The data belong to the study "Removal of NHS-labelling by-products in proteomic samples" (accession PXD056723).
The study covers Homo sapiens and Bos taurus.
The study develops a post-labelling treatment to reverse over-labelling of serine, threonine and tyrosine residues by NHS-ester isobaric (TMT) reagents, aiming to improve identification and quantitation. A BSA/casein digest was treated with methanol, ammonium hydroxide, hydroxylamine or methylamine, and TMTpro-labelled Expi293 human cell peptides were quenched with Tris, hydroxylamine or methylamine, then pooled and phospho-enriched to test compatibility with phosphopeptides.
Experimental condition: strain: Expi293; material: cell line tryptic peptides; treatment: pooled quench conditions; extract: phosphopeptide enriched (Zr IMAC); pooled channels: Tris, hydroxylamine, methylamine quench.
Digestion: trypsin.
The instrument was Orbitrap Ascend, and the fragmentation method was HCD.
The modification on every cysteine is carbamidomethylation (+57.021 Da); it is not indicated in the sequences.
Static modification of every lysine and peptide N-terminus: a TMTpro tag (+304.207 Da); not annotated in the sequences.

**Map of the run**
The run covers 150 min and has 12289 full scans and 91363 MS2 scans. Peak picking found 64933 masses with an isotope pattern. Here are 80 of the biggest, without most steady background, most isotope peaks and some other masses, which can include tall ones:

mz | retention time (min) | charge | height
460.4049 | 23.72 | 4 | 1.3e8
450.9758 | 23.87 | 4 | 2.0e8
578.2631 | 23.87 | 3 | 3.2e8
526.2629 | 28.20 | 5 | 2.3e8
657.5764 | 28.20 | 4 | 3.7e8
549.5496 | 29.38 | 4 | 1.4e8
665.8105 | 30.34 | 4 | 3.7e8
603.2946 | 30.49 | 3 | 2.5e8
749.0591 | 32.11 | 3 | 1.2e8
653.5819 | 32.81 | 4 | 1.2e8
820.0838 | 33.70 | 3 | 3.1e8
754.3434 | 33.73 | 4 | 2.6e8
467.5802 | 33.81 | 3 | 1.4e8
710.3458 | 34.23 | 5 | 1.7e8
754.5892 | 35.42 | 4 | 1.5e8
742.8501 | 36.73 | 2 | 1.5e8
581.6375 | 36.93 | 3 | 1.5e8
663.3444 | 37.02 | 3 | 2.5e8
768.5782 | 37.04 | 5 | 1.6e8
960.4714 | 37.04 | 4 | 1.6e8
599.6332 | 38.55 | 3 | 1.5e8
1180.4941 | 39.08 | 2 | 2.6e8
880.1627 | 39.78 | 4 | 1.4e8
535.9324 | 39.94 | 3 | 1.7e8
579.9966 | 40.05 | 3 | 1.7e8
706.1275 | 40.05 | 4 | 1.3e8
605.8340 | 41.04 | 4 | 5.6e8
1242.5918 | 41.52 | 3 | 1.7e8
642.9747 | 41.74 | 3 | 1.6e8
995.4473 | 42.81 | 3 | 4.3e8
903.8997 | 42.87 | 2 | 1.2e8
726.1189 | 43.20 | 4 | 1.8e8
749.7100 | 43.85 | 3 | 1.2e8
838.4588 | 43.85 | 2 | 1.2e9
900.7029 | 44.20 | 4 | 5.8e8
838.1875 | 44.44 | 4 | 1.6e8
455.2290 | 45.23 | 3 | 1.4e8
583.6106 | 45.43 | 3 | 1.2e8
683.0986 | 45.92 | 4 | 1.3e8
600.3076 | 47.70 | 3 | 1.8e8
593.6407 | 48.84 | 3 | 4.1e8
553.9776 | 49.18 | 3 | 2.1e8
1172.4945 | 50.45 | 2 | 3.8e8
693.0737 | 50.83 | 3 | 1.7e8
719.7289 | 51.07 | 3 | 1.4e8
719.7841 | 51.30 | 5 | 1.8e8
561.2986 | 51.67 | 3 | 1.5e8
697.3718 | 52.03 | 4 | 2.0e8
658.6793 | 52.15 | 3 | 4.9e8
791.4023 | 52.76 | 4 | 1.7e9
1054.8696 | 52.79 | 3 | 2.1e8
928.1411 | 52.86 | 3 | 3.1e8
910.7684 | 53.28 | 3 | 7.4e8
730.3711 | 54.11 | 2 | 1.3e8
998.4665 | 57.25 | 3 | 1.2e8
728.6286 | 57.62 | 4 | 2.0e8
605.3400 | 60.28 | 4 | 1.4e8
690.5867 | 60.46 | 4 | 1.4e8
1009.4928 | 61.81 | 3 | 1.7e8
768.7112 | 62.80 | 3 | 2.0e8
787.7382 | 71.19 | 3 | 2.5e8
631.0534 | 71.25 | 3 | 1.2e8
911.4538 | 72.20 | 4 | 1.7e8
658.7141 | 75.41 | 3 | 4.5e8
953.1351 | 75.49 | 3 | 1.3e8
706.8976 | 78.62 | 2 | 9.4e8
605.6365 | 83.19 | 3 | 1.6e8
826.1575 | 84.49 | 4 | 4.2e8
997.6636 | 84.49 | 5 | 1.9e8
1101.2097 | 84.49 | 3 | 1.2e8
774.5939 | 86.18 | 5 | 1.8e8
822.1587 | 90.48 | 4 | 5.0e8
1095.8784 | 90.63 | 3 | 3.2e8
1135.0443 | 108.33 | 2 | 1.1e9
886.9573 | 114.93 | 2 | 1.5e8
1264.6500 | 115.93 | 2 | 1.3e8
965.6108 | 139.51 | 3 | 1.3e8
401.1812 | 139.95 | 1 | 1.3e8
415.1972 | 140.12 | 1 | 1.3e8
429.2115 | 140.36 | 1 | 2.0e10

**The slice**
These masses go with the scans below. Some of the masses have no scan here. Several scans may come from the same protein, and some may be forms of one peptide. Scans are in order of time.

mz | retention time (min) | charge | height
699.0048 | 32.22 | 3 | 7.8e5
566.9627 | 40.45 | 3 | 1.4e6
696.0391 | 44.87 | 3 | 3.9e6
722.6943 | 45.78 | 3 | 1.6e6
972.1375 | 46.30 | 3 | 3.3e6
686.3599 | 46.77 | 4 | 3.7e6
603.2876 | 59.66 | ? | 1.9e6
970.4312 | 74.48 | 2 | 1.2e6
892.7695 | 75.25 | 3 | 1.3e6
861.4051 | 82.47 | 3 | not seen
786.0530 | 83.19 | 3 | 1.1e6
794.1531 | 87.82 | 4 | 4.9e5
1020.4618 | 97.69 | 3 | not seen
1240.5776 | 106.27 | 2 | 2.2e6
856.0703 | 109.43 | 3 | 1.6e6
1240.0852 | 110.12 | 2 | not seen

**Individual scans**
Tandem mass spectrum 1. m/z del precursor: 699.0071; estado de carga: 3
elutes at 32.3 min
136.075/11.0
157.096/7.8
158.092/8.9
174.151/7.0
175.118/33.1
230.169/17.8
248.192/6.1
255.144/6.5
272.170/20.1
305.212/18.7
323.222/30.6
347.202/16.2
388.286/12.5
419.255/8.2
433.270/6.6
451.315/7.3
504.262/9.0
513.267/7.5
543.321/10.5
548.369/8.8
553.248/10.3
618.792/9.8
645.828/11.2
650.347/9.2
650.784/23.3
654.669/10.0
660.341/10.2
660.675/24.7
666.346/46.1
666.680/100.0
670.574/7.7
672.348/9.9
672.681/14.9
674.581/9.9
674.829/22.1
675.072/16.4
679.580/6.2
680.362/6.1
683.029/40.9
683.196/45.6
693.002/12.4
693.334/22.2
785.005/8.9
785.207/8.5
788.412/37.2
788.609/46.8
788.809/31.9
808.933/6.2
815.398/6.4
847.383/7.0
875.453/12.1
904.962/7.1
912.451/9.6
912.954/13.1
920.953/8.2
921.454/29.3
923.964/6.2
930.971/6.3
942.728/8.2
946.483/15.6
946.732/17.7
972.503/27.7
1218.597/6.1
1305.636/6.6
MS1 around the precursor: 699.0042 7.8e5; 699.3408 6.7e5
Peak assignments: y1 175.118, y5 543.321, y9 875.453, y10 972.503, y1-NH3 158.092, b3-H3PO4(2+) 347.202, b7-H3PO4(2+) 513.267, b7-H2O(2+) 553.248, precursor-H3PO4(3+) 666.346, precursor-H2O(3+) 693.002, precursor-NH3(3+) 693.334, immonium Y 136.075, intact tag 305.212, precursor-H3PO4(3+) isotope 666.680
Best match: RYS[Phospho]SSGTPSSASPALSR
How sure: more likely than not
Could also be: RYSSSGT[Phospho]PSSASPALSR - less likely
Protein: Nuclear factor of activated T-cells, cytoplasmic 4 (NFATC4, Q14934), if the peptide is right

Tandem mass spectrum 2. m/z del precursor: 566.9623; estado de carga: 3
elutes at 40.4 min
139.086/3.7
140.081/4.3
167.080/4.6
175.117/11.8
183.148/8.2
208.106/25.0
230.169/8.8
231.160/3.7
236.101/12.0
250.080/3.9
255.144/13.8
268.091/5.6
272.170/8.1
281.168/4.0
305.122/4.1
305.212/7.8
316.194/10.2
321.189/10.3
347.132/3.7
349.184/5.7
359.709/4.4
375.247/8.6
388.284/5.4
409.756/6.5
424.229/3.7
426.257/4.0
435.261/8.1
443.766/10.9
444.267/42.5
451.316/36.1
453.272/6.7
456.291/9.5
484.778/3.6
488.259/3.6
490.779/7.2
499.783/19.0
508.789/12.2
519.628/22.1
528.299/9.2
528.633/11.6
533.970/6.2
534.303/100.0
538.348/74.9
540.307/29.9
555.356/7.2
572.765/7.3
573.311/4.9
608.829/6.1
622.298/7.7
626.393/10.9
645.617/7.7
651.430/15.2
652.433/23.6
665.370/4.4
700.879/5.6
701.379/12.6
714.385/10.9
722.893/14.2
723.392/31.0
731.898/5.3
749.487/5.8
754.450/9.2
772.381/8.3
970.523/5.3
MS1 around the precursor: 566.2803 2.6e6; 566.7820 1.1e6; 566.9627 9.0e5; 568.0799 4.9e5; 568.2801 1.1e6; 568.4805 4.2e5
Peak assignments: y1 175.117, y2 272.170, y4 456.291, y5 555.356, y6 626.393, y7 754.450, y9 970.523, b1(2+) 231.160, b7(2+) 572.765, b8(2+) 622.298, y2-NH3 255.144, b3-H3PO4(2+) 316.194, b4-H3PO4(2+) 359.709, b5-H3PO4(2+) 424.229, b6-H3PO4(2+) 488.259, b8-H3PO4(2+) 573.311, b9-H3PO4(2+) 608.829, b10-H3PO4(2+) 665.370, precursor-H3PO4(3+) 534.303, intact tag 305.212
Best match: RTS[Phospho]SEQAVALPR
How sure: more likely than not
Could also be: RT[Phospho]SSEQAVALPR - less likely
Protein: Nuclear factor of activated T-cells, cytoplasmic 4 (NFATC4, Q14934)

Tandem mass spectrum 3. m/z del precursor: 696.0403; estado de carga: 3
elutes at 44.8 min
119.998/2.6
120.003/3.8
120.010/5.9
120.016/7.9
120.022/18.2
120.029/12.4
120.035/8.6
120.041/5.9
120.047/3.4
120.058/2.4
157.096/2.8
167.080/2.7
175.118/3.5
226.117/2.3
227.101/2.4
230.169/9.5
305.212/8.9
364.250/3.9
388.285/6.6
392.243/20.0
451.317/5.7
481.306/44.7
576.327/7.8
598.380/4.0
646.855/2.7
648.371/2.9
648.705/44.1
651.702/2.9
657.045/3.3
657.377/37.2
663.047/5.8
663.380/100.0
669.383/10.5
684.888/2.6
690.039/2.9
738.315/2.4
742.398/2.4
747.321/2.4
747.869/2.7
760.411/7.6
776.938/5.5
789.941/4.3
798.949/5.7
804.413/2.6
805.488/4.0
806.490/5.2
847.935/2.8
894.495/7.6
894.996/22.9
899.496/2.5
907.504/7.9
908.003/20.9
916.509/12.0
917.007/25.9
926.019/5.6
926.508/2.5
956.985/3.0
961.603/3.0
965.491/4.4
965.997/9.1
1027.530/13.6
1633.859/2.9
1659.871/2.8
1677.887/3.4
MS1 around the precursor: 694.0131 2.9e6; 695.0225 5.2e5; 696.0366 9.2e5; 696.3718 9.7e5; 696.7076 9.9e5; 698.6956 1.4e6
Peak assignments: y1 451.317, y6 961.603, y6(2+) 481.306, y13(2+) 847.935, b1 392.243, b3 576.327, b5 760.411, y13-H3PO4(2+) 798.949, b5-H2O 742.398, b8-H3PO4 1027.530, a1 364.250, precursor-H3PO4(3+) 663.380, precursor-H2O(3+) 690.039, intact tag 305.212
Best match: SPSPSPTS[Phospho]PGSLRK
How sure: more likely than not
Could also be: SPSPSPT[Phospho]SPGSLRK - less likely
Protein: Serine/threonine-protein kinase DCLK1 (DCLK1, O15075)

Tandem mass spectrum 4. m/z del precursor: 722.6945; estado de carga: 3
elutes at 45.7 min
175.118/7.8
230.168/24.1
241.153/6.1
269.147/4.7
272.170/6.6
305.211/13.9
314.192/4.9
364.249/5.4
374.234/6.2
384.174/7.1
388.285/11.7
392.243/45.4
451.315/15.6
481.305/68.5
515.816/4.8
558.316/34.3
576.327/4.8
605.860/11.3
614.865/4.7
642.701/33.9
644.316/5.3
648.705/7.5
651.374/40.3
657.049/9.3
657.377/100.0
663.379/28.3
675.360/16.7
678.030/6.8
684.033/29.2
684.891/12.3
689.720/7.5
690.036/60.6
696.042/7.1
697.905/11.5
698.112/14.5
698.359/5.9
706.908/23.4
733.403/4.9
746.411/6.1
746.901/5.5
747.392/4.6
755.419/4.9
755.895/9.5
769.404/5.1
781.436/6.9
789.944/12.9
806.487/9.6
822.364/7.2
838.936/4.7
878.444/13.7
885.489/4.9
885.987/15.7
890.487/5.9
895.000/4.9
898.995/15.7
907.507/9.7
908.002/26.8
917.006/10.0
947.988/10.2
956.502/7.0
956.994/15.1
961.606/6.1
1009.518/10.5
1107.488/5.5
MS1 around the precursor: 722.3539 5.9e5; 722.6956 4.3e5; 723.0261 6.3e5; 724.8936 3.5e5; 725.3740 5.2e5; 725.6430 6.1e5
Peak assignments: y1 451.315, y6 961.606, y6(2+) 481.305, y11(2+) 755.895, b1 392.243, y7-H3PO4(2+) 515.816, y9-H3PO4(2+) 614.865, y10-H2O(2+) 698.359, y11-H3PO4(2+) 706.908, y13-H3PO4(2+) 838.936, b3-H3PO4 558.316, b5-H2O 822.364, b8-H3PO4 1107.488, a1 364.249, precursor-H3PO4(3+) 690.036, intact tag 305.211
Best match: SPS[Phospho]PSPTS[Phospho]PGSLRK
How sure: more likely than not
Could also be: SPSPS[Phospho]PTS[Phospho]PGSLRK - less likely
Protein: Serine/threonine-protein kinase DCLK1 (DCLK1, O15075)

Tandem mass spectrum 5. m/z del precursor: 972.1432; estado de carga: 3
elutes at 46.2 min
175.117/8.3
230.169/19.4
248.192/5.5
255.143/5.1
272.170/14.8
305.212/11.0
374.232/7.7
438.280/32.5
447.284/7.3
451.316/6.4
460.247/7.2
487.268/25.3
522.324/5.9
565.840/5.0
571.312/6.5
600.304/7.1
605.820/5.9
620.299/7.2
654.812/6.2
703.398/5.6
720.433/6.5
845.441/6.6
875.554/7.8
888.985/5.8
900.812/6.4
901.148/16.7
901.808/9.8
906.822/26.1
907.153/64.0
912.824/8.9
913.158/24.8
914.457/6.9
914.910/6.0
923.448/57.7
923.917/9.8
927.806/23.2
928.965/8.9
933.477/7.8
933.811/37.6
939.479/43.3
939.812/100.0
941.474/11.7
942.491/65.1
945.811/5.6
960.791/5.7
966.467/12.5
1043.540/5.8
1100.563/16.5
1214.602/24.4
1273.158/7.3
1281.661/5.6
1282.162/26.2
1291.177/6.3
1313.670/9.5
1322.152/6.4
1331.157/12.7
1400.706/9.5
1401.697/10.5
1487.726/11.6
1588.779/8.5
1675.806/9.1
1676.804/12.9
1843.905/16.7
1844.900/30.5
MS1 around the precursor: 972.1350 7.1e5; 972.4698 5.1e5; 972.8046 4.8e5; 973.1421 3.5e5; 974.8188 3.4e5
Peak assignments: y1 175.117, y2 272.170, y4 460.247, y8 845.441, y9 942.491, y10 1043.540, y11 1100.563, y12 1214.602, y13 1313.670, y14 1400.706, y15 1487.726, y16 1588.779, y17 1675.806, y19 1843.905, b5(2+) 620.299, y2-NH3 255.143, b3-H3PO4(2+) 487.268, b5-H3PO4(2+) 571.312, b6-H2O(2+) 654.812, precursor-H3PO4(3+) 939.479, precursor-NH3(3+) 966.467, intact tag 305.212, precursor-H3PO4(3+) isotope 939.812, y17 isotope 1676.804, y19 isotope 1844.900
Best match: S[Phospho]KS[Phospho]PASTSSVNGTPGSQLSTPR
How sure: almost certain
Protein: Serine/threonine-protein kinase DCLK1 (DCLK1, O15075)

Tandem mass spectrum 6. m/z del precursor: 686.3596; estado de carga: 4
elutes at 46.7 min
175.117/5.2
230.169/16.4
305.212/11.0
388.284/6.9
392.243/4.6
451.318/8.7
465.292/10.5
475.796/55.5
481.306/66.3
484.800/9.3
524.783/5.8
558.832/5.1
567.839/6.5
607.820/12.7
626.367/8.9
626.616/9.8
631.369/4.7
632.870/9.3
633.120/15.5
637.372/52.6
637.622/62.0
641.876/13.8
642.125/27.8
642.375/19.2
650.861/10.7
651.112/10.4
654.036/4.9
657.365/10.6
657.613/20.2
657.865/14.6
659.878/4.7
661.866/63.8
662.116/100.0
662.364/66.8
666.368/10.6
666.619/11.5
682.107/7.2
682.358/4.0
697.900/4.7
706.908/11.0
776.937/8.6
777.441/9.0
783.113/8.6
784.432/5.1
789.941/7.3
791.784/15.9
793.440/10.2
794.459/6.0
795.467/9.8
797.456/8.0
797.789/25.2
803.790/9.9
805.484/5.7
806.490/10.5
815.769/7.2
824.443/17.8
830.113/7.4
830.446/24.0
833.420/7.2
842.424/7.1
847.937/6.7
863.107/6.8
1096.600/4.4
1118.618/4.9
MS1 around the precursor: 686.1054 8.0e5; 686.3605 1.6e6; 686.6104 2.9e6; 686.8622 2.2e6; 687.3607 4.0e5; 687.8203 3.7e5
Peak assignments: y1 451.318, y6(2+) 481.306, y13(2+) 847.937, b1 392.243, b4(2+) 524.783, y11-H3PO4(2+) 706.908, b4-H3PO4(2+) 475.796, b6-H3PO4(2+) 567.839, b6-H2O(2+) 607.820, b8-H3PO4(2+) 659.878, b11-H3PO4(2+) 842.424, precursor-H3PO4(4+) 661.866, precursor-NH3(4+) 682.107, intact tag 305.212, precursor-H3PO4(4+) isotope 662.116, precursor-H3PO4(4+) 2nd isotope 662.364, precursor-NH3(4+) isotope 682.358
Best match: SGKS[Phospho]PSPSPTS[Phospho]PGSLRK
How sure: about even
Could also be: SGKS[Phospho]PSPS[Phospho]PTSPGSLRK - less likely; SGKS[Phospho]PSPSPT[Phospho]SPGSLRK - less likely; SGKS[Phospho]PS[Phospho]PSPTSPGSLRK - less likely
Protein: Serine/threonine-protein kinase DCLK1 (DCLK1, O15075)

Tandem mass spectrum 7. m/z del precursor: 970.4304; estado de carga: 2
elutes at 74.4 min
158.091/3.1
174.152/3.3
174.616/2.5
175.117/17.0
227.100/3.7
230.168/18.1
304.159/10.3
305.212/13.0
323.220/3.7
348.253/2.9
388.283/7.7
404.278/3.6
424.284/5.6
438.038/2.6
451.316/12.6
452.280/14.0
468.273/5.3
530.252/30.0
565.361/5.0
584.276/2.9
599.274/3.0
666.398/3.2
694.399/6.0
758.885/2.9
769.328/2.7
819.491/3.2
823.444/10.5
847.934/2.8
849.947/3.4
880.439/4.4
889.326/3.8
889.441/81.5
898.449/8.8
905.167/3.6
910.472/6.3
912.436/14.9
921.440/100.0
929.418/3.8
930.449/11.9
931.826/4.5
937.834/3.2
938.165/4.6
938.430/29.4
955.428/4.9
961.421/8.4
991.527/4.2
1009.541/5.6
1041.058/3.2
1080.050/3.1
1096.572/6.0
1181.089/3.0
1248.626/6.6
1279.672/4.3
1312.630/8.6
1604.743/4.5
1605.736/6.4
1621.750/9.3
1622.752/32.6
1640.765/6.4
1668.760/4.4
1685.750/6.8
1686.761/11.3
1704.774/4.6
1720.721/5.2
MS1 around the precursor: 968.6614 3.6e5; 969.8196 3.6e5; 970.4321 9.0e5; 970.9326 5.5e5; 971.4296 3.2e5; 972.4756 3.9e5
Peak assignments: y1 175.117, y2 304.159, y4 530.252, b1 452.280, b2 565.361, b3 694.399, b4 823.444, b5 910.472, b6 1009.541, b7 1096.572, y1-NH3 158.091, y5-H3PO4 599.274, b6-H2O 991.527, b9-H3PO4 1312.630, a1 424.284, precursor-H3PO4(2+) 921.440, precursor-CH4SO(2+) 938.430, precursor-H2O(2+) 961.421, intact tag 305.212
Best match: FLEESVSM[Oxidation]S[Phospho]PEER
How sure: almost certain
Protein: Ubiquitin carboxyl-terminal hydrolase isozyme L3 (UCHL3, P15374)

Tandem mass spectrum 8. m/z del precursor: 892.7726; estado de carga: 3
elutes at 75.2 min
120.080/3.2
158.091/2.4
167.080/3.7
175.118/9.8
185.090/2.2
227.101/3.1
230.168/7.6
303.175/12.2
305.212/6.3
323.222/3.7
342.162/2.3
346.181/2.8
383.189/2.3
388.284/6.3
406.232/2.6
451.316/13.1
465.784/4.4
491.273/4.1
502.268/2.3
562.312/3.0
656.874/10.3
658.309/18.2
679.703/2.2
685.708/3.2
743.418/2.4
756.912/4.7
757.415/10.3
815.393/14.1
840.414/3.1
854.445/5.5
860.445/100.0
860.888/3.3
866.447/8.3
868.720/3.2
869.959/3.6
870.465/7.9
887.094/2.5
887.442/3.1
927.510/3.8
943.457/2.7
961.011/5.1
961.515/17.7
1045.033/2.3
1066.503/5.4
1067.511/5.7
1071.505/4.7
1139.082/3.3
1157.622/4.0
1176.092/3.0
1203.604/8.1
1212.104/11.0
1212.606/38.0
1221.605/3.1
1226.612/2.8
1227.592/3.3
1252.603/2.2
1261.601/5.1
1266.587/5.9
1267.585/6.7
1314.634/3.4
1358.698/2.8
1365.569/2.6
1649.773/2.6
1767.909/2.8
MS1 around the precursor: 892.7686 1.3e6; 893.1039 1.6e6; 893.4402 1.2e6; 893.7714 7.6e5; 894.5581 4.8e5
Peak assignments: y1 175.118, y2 303.175, y5 658.309, b2 491.273, b3 562.312, b6(2+) 465.784, b10(2+) 656.874, b12(2+) 756.912, b14(2+) 869.959, y1-NH3 158.091, y7-H3PO4 840.414, y9-H3PO4 1066.503, y11-H3PO4 1266.587, b16-H3PO4(2+) 961.011, precursor-NH3(3+) 887.094, internal PGLD 383.189, intact tag 305.212, y9-H3PO4 isotope 1067.511, y11-H3PO4 isotope 1267.585
Best match: GEAVLRPGLDAEPELS[Phospho]PEEQR
How sure: highly likely
Protein: Protein cholesin (CHLSN, Q9BRJ6)

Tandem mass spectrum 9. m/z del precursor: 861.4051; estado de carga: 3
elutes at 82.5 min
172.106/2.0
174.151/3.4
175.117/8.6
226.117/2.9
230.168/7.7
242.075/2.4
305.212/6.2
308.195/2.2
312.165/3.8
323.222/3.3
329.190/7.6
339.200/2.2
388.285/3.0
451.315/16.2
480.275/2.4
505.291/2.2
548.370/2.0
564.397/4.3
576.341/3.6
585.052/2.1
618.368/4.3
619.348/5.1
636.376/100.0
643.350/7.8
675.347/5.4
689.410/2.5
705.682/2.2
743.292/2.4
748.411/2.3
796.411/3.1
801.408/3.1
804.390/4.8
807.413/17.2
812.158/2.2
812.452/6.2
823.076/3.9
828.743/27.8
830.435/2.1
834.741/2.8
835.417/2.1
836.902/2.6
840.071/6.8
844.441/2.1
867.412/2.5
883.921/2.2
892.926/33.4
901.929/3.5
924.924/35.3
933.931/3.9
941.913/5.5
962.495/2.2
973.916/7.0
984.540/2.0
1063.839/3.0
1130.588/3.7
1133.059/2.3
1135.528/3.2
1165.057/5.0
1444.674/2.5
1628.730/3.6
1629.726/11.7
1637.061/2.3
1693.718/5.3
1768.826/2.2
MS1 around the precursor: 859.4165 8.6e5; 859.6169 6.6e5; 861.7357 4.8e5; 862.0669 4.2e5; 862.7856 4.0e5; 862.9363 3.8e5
Peak assignments: y1 175.117, y3 329.190, y6 636.376, b2 505.291, b4 689.410, b9(2+) 675.347, b11(2+) 804.390, b14(2+) 973.916, y3-NH3 312.165, y6-NH3 619.348, y11-H3PO4 1135.528, b13-H3PO4(2+) 867.412, b14-H3PO4(2+) 924.924, precursor-H3PO4(3+) 828.743, precursor-CH4SO(3+) 840.071, internal PPL 308.195, intact tag 305.212
Best match: AEALM[Oxidation]RELDEEGS[Phospho]DPPLPGR
How sure: highly likely
Protein: Protein cholesin (CHLSN, Q9BRJ6)

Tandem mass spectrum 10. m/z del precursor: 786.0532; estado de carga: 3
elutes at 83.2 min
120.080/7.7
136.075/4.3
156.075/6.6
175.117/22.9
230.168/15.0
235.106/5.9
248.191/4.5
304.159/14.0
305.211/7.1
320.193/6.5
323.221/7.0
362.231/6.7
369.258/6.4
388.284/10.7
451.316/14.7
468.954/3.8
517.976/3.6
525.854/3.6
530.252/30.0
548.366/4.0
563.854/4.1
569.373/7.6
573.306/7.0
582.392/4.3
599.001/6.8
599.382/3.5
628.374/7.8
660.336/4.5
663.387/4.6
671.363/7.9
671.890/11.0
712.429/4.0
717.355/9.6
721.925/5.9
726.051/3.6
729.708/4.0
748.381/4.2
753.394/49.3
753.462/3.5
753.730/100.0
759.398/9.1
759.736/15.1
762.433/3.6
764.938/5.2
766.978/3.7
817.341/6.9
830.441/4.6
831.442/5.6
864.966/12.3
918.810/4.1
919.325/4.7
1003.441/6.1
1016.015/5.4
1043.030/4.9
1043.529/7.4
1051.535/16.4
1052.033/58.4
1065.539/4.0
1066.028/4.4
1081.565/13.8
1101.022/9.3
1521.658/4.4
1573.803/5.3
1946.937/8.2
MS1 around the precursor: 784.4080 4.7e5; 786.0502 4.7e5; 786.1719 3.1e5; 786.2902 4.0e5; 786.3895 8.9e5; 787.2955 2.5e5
Compared with scan 7, the neutral mass is about 416.29 Da heavier. Recurring here: scan 7's y1, y2 and y4.
Peak assignments: y1 175.117, y2 304.159, y4 530.252, b1(2+) 369.258, b4(2+) 563.854, b5(2+) 628.374, b6(2+) 671.890, b8(2+) 764.938, y7-H3PO4 817.341, y9-H3PO4 1003.441, b10-H3PO4(2+) 864.966, precursor-H3PO4(3+) 753.394, immonium F 120.080, intact tag 305.211, precursor-H3PO4(3+) isotope 753.730
Best match: KFLEESVSMS[Phospho]PEER
How sure: highly likely
Protein: Ubiquitin carboxyl-terminal hydrolase isozyme L3 (UCHL3, P15374)

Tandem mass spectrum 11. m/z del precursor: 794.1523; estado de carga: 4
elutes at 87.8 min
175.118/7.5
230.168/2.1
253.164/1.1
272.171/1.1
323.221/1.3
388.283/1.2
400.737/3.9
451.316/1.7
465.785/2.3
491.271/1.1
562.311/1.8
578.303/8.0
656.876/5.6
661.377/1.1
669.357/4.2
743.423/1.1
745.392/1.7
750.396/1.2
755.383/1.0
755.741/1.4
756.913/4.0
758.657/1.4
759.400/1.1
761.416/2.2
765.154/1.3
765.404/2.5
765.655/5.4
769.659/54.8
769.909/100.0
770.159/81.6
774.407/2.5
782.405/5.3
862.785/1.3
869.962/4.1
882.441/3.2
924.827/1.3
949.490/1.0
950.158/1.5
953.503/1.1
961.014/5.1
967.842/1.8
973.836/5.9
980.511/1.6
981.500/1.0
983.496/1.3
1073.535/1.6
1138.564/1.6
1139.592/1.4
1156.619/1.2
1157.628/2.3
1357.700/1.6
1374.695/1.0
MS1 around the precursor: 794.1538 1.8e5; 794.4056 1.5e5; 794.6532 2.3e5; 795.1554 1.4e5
Against scan 8, the neutral mass is about 497.28 Da heavier. Shared peaks include scan 8's b2, b3, b6(2+), b10(2+), b12(2+), b14(2+) and y1.
Peak assignments: y1 175.118, y6(2+) 400.737, y9(2+) 578.303, b2 491.271, b3 562.311, b4 661.377, b6(2+) 465.785, b10(2+) 656.876, b12(2+) 756.913, b14(2+) 869.962, y11-H3PO4(2+) 669.357, y13-H3PO4(2+) 782.405, y15-H3PO4(2+) 882.441, y19-H3PO4(2+) 1073.535, y24-H3PO4(2+) 1357.700, b16-H3PO4(2+) 961.014, precursor-H3PO4(4+) 769.659, precursor-H3PO4(4+) isotope 769.909, precursor-H3PO4(4+) 2nd isotope 770.159
Best match: GEAVLRPGLDAEPELS[Phospho]PEEQRVLER
How sure: highly likely
Protein: Protein cholesin (CHLSN, Q9BRJ6)

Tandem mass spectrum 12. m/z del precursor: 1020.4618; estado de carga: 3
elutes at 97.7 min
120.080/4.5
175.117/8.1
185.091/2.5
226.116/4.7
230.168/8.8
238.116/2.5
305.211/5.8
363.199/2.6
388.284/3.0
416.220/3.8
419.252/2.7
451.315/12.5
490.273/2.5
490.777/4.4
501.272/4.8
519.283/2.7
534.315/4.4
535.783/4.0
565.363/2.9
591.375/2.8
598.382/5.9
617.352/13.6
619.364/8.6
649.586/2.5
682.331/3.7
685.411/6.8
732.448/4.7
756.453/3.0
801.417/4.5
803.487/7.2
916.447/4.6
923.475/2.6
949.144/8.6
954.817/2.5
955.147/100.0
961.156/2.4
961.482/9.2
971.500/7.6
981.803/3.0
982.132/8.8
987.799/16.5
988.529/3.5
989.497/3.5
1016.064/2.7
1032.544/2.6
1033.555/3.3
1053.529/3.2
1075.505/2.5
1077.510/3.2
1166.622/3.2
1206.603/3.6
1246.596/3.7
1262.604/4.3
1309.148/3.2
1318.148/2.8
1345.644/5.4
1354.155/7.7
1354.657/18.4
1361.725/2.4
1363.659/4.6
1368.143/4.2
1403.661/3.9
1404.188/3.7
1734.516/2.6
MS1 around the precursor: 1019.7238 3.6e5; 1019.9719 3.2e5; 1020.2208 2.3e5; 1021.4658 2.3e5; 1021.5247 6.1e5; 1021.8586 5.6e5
Peak assignments: y1 175.117, y5 519.283, b1 419.252, b3 619.364, b4 732.448, b5 803.487, b8 1032.544, b10 1262.604, b11 1363.659, y5-H2O 501.272, y8-H3PO4(2+) 416.220, b11-H2O 1345.644, a3 591.375, precursor-H3PO4(3+) 987.799, intact tag 305.211, b8 isotope 1033.555
Best match: NSLLAGGDDDTMSVIS[Phospho]GIS[Phospho]SRGSTVR
How sure: less likely
Could also be: NSLLAGGDDDTMSVIS[Phospho]GISS[Phospho]RGSTVR - less likely; NSLLAGGDDDTMS[Phospho]VISGIS[Phospho]SRGSTVR - less likely; NSLLAGGDDDTMS[Phospho]VISGISS[Phospho]RGSTVR - less likely
Protein: Cohesin subunit SA-2 (STAG2, Q8N3U4), if the peptide is right

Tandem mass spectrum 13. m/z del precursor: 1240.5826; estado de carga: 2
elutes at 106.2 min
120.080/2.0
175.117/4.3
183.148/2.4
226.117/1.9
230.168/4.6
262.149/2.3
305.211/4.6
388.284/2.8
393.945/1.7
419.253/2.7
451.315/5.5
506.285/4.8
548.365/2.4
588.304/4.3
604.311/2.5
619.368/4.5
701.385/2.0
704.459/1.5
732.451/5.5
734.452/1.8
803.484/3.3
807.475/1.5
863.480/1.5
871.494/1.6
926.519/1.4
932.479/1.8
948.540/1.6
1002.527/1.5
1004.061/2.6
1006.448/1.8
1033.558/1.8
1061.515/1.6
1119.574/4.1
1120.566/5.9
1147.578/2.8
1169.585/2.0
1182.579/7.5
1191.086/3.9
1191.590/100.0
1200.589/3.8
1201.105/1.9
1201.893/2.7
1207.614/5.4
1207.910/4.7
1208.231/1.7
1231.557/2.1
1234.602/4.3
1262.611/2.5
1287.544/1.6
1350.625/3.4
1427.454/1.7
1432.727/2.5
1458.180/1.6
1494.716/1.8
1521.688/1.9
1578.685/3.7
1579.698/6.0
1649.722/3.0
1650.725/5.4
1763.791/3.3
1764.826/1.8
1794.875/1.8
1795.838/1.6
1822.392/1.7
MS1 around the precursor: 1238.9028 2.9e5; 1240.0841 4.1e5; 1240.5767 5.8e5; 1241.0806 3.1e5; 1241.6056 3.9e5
Peak assignments: y1 175.117, y2 262.149, b1 419.253, b2 506.285, b3 619.368, b4 732.451, b5 803.484, b9 1147.578, b10 1262.611, y6-H3PO4 588.304, y7-H3PO4 701.385, y11-H3PO4 1119.574, y12-H3PO4 1234.602, y15-H3PO4 1521.688, y16-H3PO4 1578.685, y17-H3PO4 1649.722, a4 704.459, precursor-H3PO4(2+) 1191.086, precursor-NH3(2+) 1231.557, intact tag 305.211, precursor-H3PO4(2+) isotope 1191.590, y16-H3PO4 isotope 1579.698, y17-H3PO4 isotope 1650.725
Best match: NSLLAGGDDDTMSVIS[Phospho]GISSR with an M+1 precursor
How sure: about even
Could also be: NSLLAGGDDDTMSVISGIS[Phospho]SR with an M+1 precursor - about even
Protein: Cohesin subunit SA-2 (STAG2, Q8N3U4)

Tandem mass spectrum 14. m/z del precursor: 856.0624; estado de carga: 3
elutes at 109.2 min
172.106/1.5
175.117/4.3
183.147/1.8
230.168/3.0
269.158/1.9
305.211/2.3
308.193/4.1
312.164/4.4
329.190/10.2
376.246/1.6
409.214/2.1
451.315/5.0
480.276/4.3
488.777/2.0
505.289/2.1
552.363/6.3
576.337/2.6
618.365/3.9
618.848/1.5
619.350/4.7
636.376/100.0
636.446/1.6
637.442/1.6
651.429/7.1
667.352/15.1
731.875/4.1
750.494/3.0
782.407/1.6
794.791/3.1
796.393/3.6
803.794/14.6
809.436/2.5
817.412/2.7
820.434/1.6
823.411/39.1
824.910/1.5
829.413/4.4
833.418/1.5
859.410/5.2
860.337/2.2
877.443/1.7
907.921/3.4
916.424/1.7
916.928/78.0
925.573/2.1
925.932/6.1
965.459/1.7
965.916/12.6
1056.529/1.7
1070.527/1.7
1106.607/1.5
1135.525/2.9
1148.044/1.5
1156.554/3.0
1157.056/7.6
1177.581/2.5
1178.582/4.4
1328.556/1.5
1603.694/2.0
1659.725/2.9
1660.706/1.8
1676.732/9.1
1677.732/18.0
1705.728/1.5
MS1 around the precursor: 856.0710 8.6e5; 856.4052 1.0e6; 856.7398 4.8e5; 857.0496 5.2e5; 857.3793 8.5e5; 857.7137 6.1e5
Against scan 9, this peptide measures about 16.03 Da lighter. Shared peaks include scan 9's b2, y1, y3 and y6. Moved by the same mass, divided by the ion's charge: scan 9's b11(2+) to 796.393, b14(2+) to 965.916.
Peak assignments: y1 175.117, y3 329.190, y6 636.376, b1 376.246, b2 505.289, b6(2+) 488.777, b9(2+) 667.352, b10(2+) 731.875, b11(2+) 796.393, b12(2+) 824.910, b14(2+) 965.916, y3-NH3 312.164, y6-NH3 619.350, y9-H3PO4 877.443, y11-H3PO4 1135.525, b13-H3PO4(2+) 859.410, b14-H3PO4(2+) 916.928, b15-H3PO4(2+) 965.459, b17-H3PO4(2+) 1070.527, precursor-H3PO4(3+) 823.411, internal PPL 308.193, intact tag 305.211
Best match: AEALMRELDEEGS[Phospho]DPPLPGR
How sure: highly likely
Protein: Protein cholesin (CHLSN, Q9BRJ6)

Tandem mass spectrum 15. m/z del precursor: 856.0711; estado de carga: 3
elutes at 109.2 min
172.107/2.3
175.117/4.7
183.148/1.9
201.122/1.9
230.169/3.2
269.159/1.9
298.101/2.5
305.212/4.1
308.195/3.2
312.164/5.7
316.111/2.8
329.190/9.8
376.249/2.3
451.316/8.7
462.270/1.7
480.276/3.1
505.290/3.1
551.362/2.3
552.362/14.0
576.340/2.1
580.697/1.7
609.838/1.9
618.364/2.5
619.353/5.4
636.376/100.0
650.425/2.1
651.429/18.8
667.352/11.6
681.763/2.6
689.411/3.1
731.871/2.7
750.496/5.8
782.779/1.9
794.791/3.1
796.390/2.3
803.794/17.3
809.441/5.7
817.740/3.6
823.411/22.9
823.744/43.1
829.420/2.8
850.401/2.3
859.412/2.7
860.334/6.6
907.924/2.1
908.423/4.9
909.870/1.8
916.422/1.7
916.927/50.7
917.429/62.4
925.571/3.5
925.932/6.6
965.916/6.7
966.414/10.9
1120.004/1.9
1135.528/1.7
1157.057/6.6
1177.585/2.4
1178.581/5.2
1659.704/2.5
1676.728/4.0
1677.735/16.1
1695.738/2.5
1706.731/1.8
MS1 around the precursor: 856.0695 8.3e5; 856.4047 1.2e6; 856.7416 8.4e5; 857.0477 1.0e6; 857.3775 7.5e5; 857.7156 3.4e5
Same precursor as scan 14 and at about the same time. Shared peaks include that scan's b2, b9(2+), b10(2+), b11(2+), b14(2+), y1, y3 and y6.
Peak assignments: y1 175.117, y3 329.190, y6 636.376, b1 376.249, b2 505.290, b4 689.411, b8(2+) 609.838, b9(2+) 667.352, b10(2+) 731.871, b11(2+) 796.390, b14(2+) 965.916, y3-NH3 312.164, y6-NH3 619.353, y11-H3PO4 1135.528, b13-H3PO4(2+) 859.412, b14-H3PO4(2+) 916.927, precursor-H3PO4(3+) 823.411, precursor-NH3(3+) 850.401, internal EEG-H2O 298.101, internal PPL 308.195, internal EEG 316.111, internal PPLPG 462.270, intact tag 305.212, precursor-H3PO4(3+) isotope 823.744, b14-H3PO4(2+) isotope 917.429, b14(2+) isotope 966.414
Best match: AEALMRELDEEGS[Phospho]DPPLPGR
How sure: almost certain
Protein: Protein cholesin (CHLSN, Q9BRJ6)

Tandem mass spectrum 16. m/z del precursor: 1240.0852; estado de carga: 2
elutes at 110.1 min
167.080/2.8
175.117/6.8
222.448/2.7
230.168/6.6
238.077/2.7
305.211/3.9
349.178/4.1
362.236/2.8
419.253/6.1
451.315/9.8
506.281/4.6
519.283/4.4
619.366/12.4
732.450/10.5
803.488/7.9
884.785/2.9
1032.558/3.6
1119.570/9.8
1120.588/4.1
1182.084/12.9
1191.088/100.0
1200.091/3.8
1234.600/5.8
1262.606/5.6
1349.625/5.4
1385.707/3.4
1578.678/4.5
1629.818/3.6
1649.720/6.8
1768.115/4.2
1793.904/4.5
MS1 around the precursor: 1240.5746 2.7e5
Peak assignments: y1 175.117, y3 349.178, y5 519.283, b1 419.253, b2 506.281, b3 619.366, b4 732.450, b5 803.488, b8 1032.558, b10 1262.606, y11-H3PO4 1119.570, y12-H3PO4 1234.600, y13-H3PO4 1349.625, y16-H3PO4 1578.678, y17-H3PO4 1649.720, precursor-H3PO4(2+) 1191.088, intact tag 305.211
Best match: NSLLAGGDDDTMSVIS[Phospho]GISSR
How sure: about even
Could also be: NSLLAGGDDDTMS[Phospho]VISGISSR - less likely; NSLLAGGDDDT[Phospho]MSVISGISSR - less likely
Protein: Cohesin subunit SA-2 (STAG2, Q8N3U4)

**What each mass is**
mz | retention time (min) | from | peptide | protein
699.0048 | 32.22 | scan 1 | RYS[Phospho]SSGTPSSASPALSR (uncertain) | NFATC4, if the peptide is right
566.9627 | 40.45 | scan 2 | RTS[Phospho]SEQAVALPR (site uncertain) | NFATC4
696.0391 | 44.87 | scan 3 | SPSPSPTS[Phospho]PGSLRK (site uncertain) | DCLK1
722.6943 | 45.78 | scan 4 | SPS[Phospho]PSPTS[Phospho]PGSLRK (site uncertain) | DCLK1
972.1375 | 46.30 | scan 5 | S[Phospho]KS[Phospho]PASTSSVNGTPGSQLSTPR | DCLK1
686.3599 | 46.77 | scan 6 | SGKS[Phospho]PSPSPTS[Phospho]PGSLRK (site uncertain) | DCLK1
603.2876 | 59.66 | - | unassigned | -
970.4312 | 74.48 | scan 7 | FLEESVSM[Oxidation]S[Phospho]PEER | UCHL3
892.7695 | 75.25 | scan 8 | GEAVLRPGLDAEPELS[Phospho]PEEQR | CHLSN
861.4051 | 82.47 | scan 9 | AEALM[Oxidation]RELDEEGS[Phospho]DPPLPGR | CHLSN
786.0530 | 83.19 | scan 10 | KFLEESVSMS[Phospho]PEER | UCHL3
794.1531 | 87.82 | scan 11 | GEAVLRPGLDAEPELS[Phospho]PEEQRVLER | CHLSN
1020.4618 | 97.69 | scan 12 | NSLLAGGDDDTMSVIS[Phospho]GIS[Phospho]SRGSTVR (only a guess) | STAG2, if the peptide is right
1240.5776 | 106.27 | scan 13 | NSLLAGGDDDTMSVIS[Phospho]GISSR with an M+1 precursor (site uncertain) | STAG2
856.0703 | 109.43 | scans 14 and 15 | AEALMRELDEEGS[Phospho]DPPLPGR | CHLSN
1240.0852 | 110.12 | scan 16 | NSLLAGGDDDTMSVIS[Phospho]GISSR (site uncertain) | STAG2

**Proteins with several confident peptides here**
- Scans 3, 4, 5 and 6: 3 peptides of Serine/threonine-protein kinase DCLK1 (DCLK1, O15075). These scans cover residues 305-343 of its 740 residues.
- Scans 7 and 10: 2 peptides of Ubiquitin carboxyl-terminal hydrolase isozyme L3 (UCHL3, P15374). These scans cover residues 121-134 of its 230 residues.
- Scans 8, 9, 11, 14 and 15: 3 peptides of Protein cholesin (CHLSN, Q9BRJ6). These scans cover residues 44-68 and 163-182 of its 194 residues.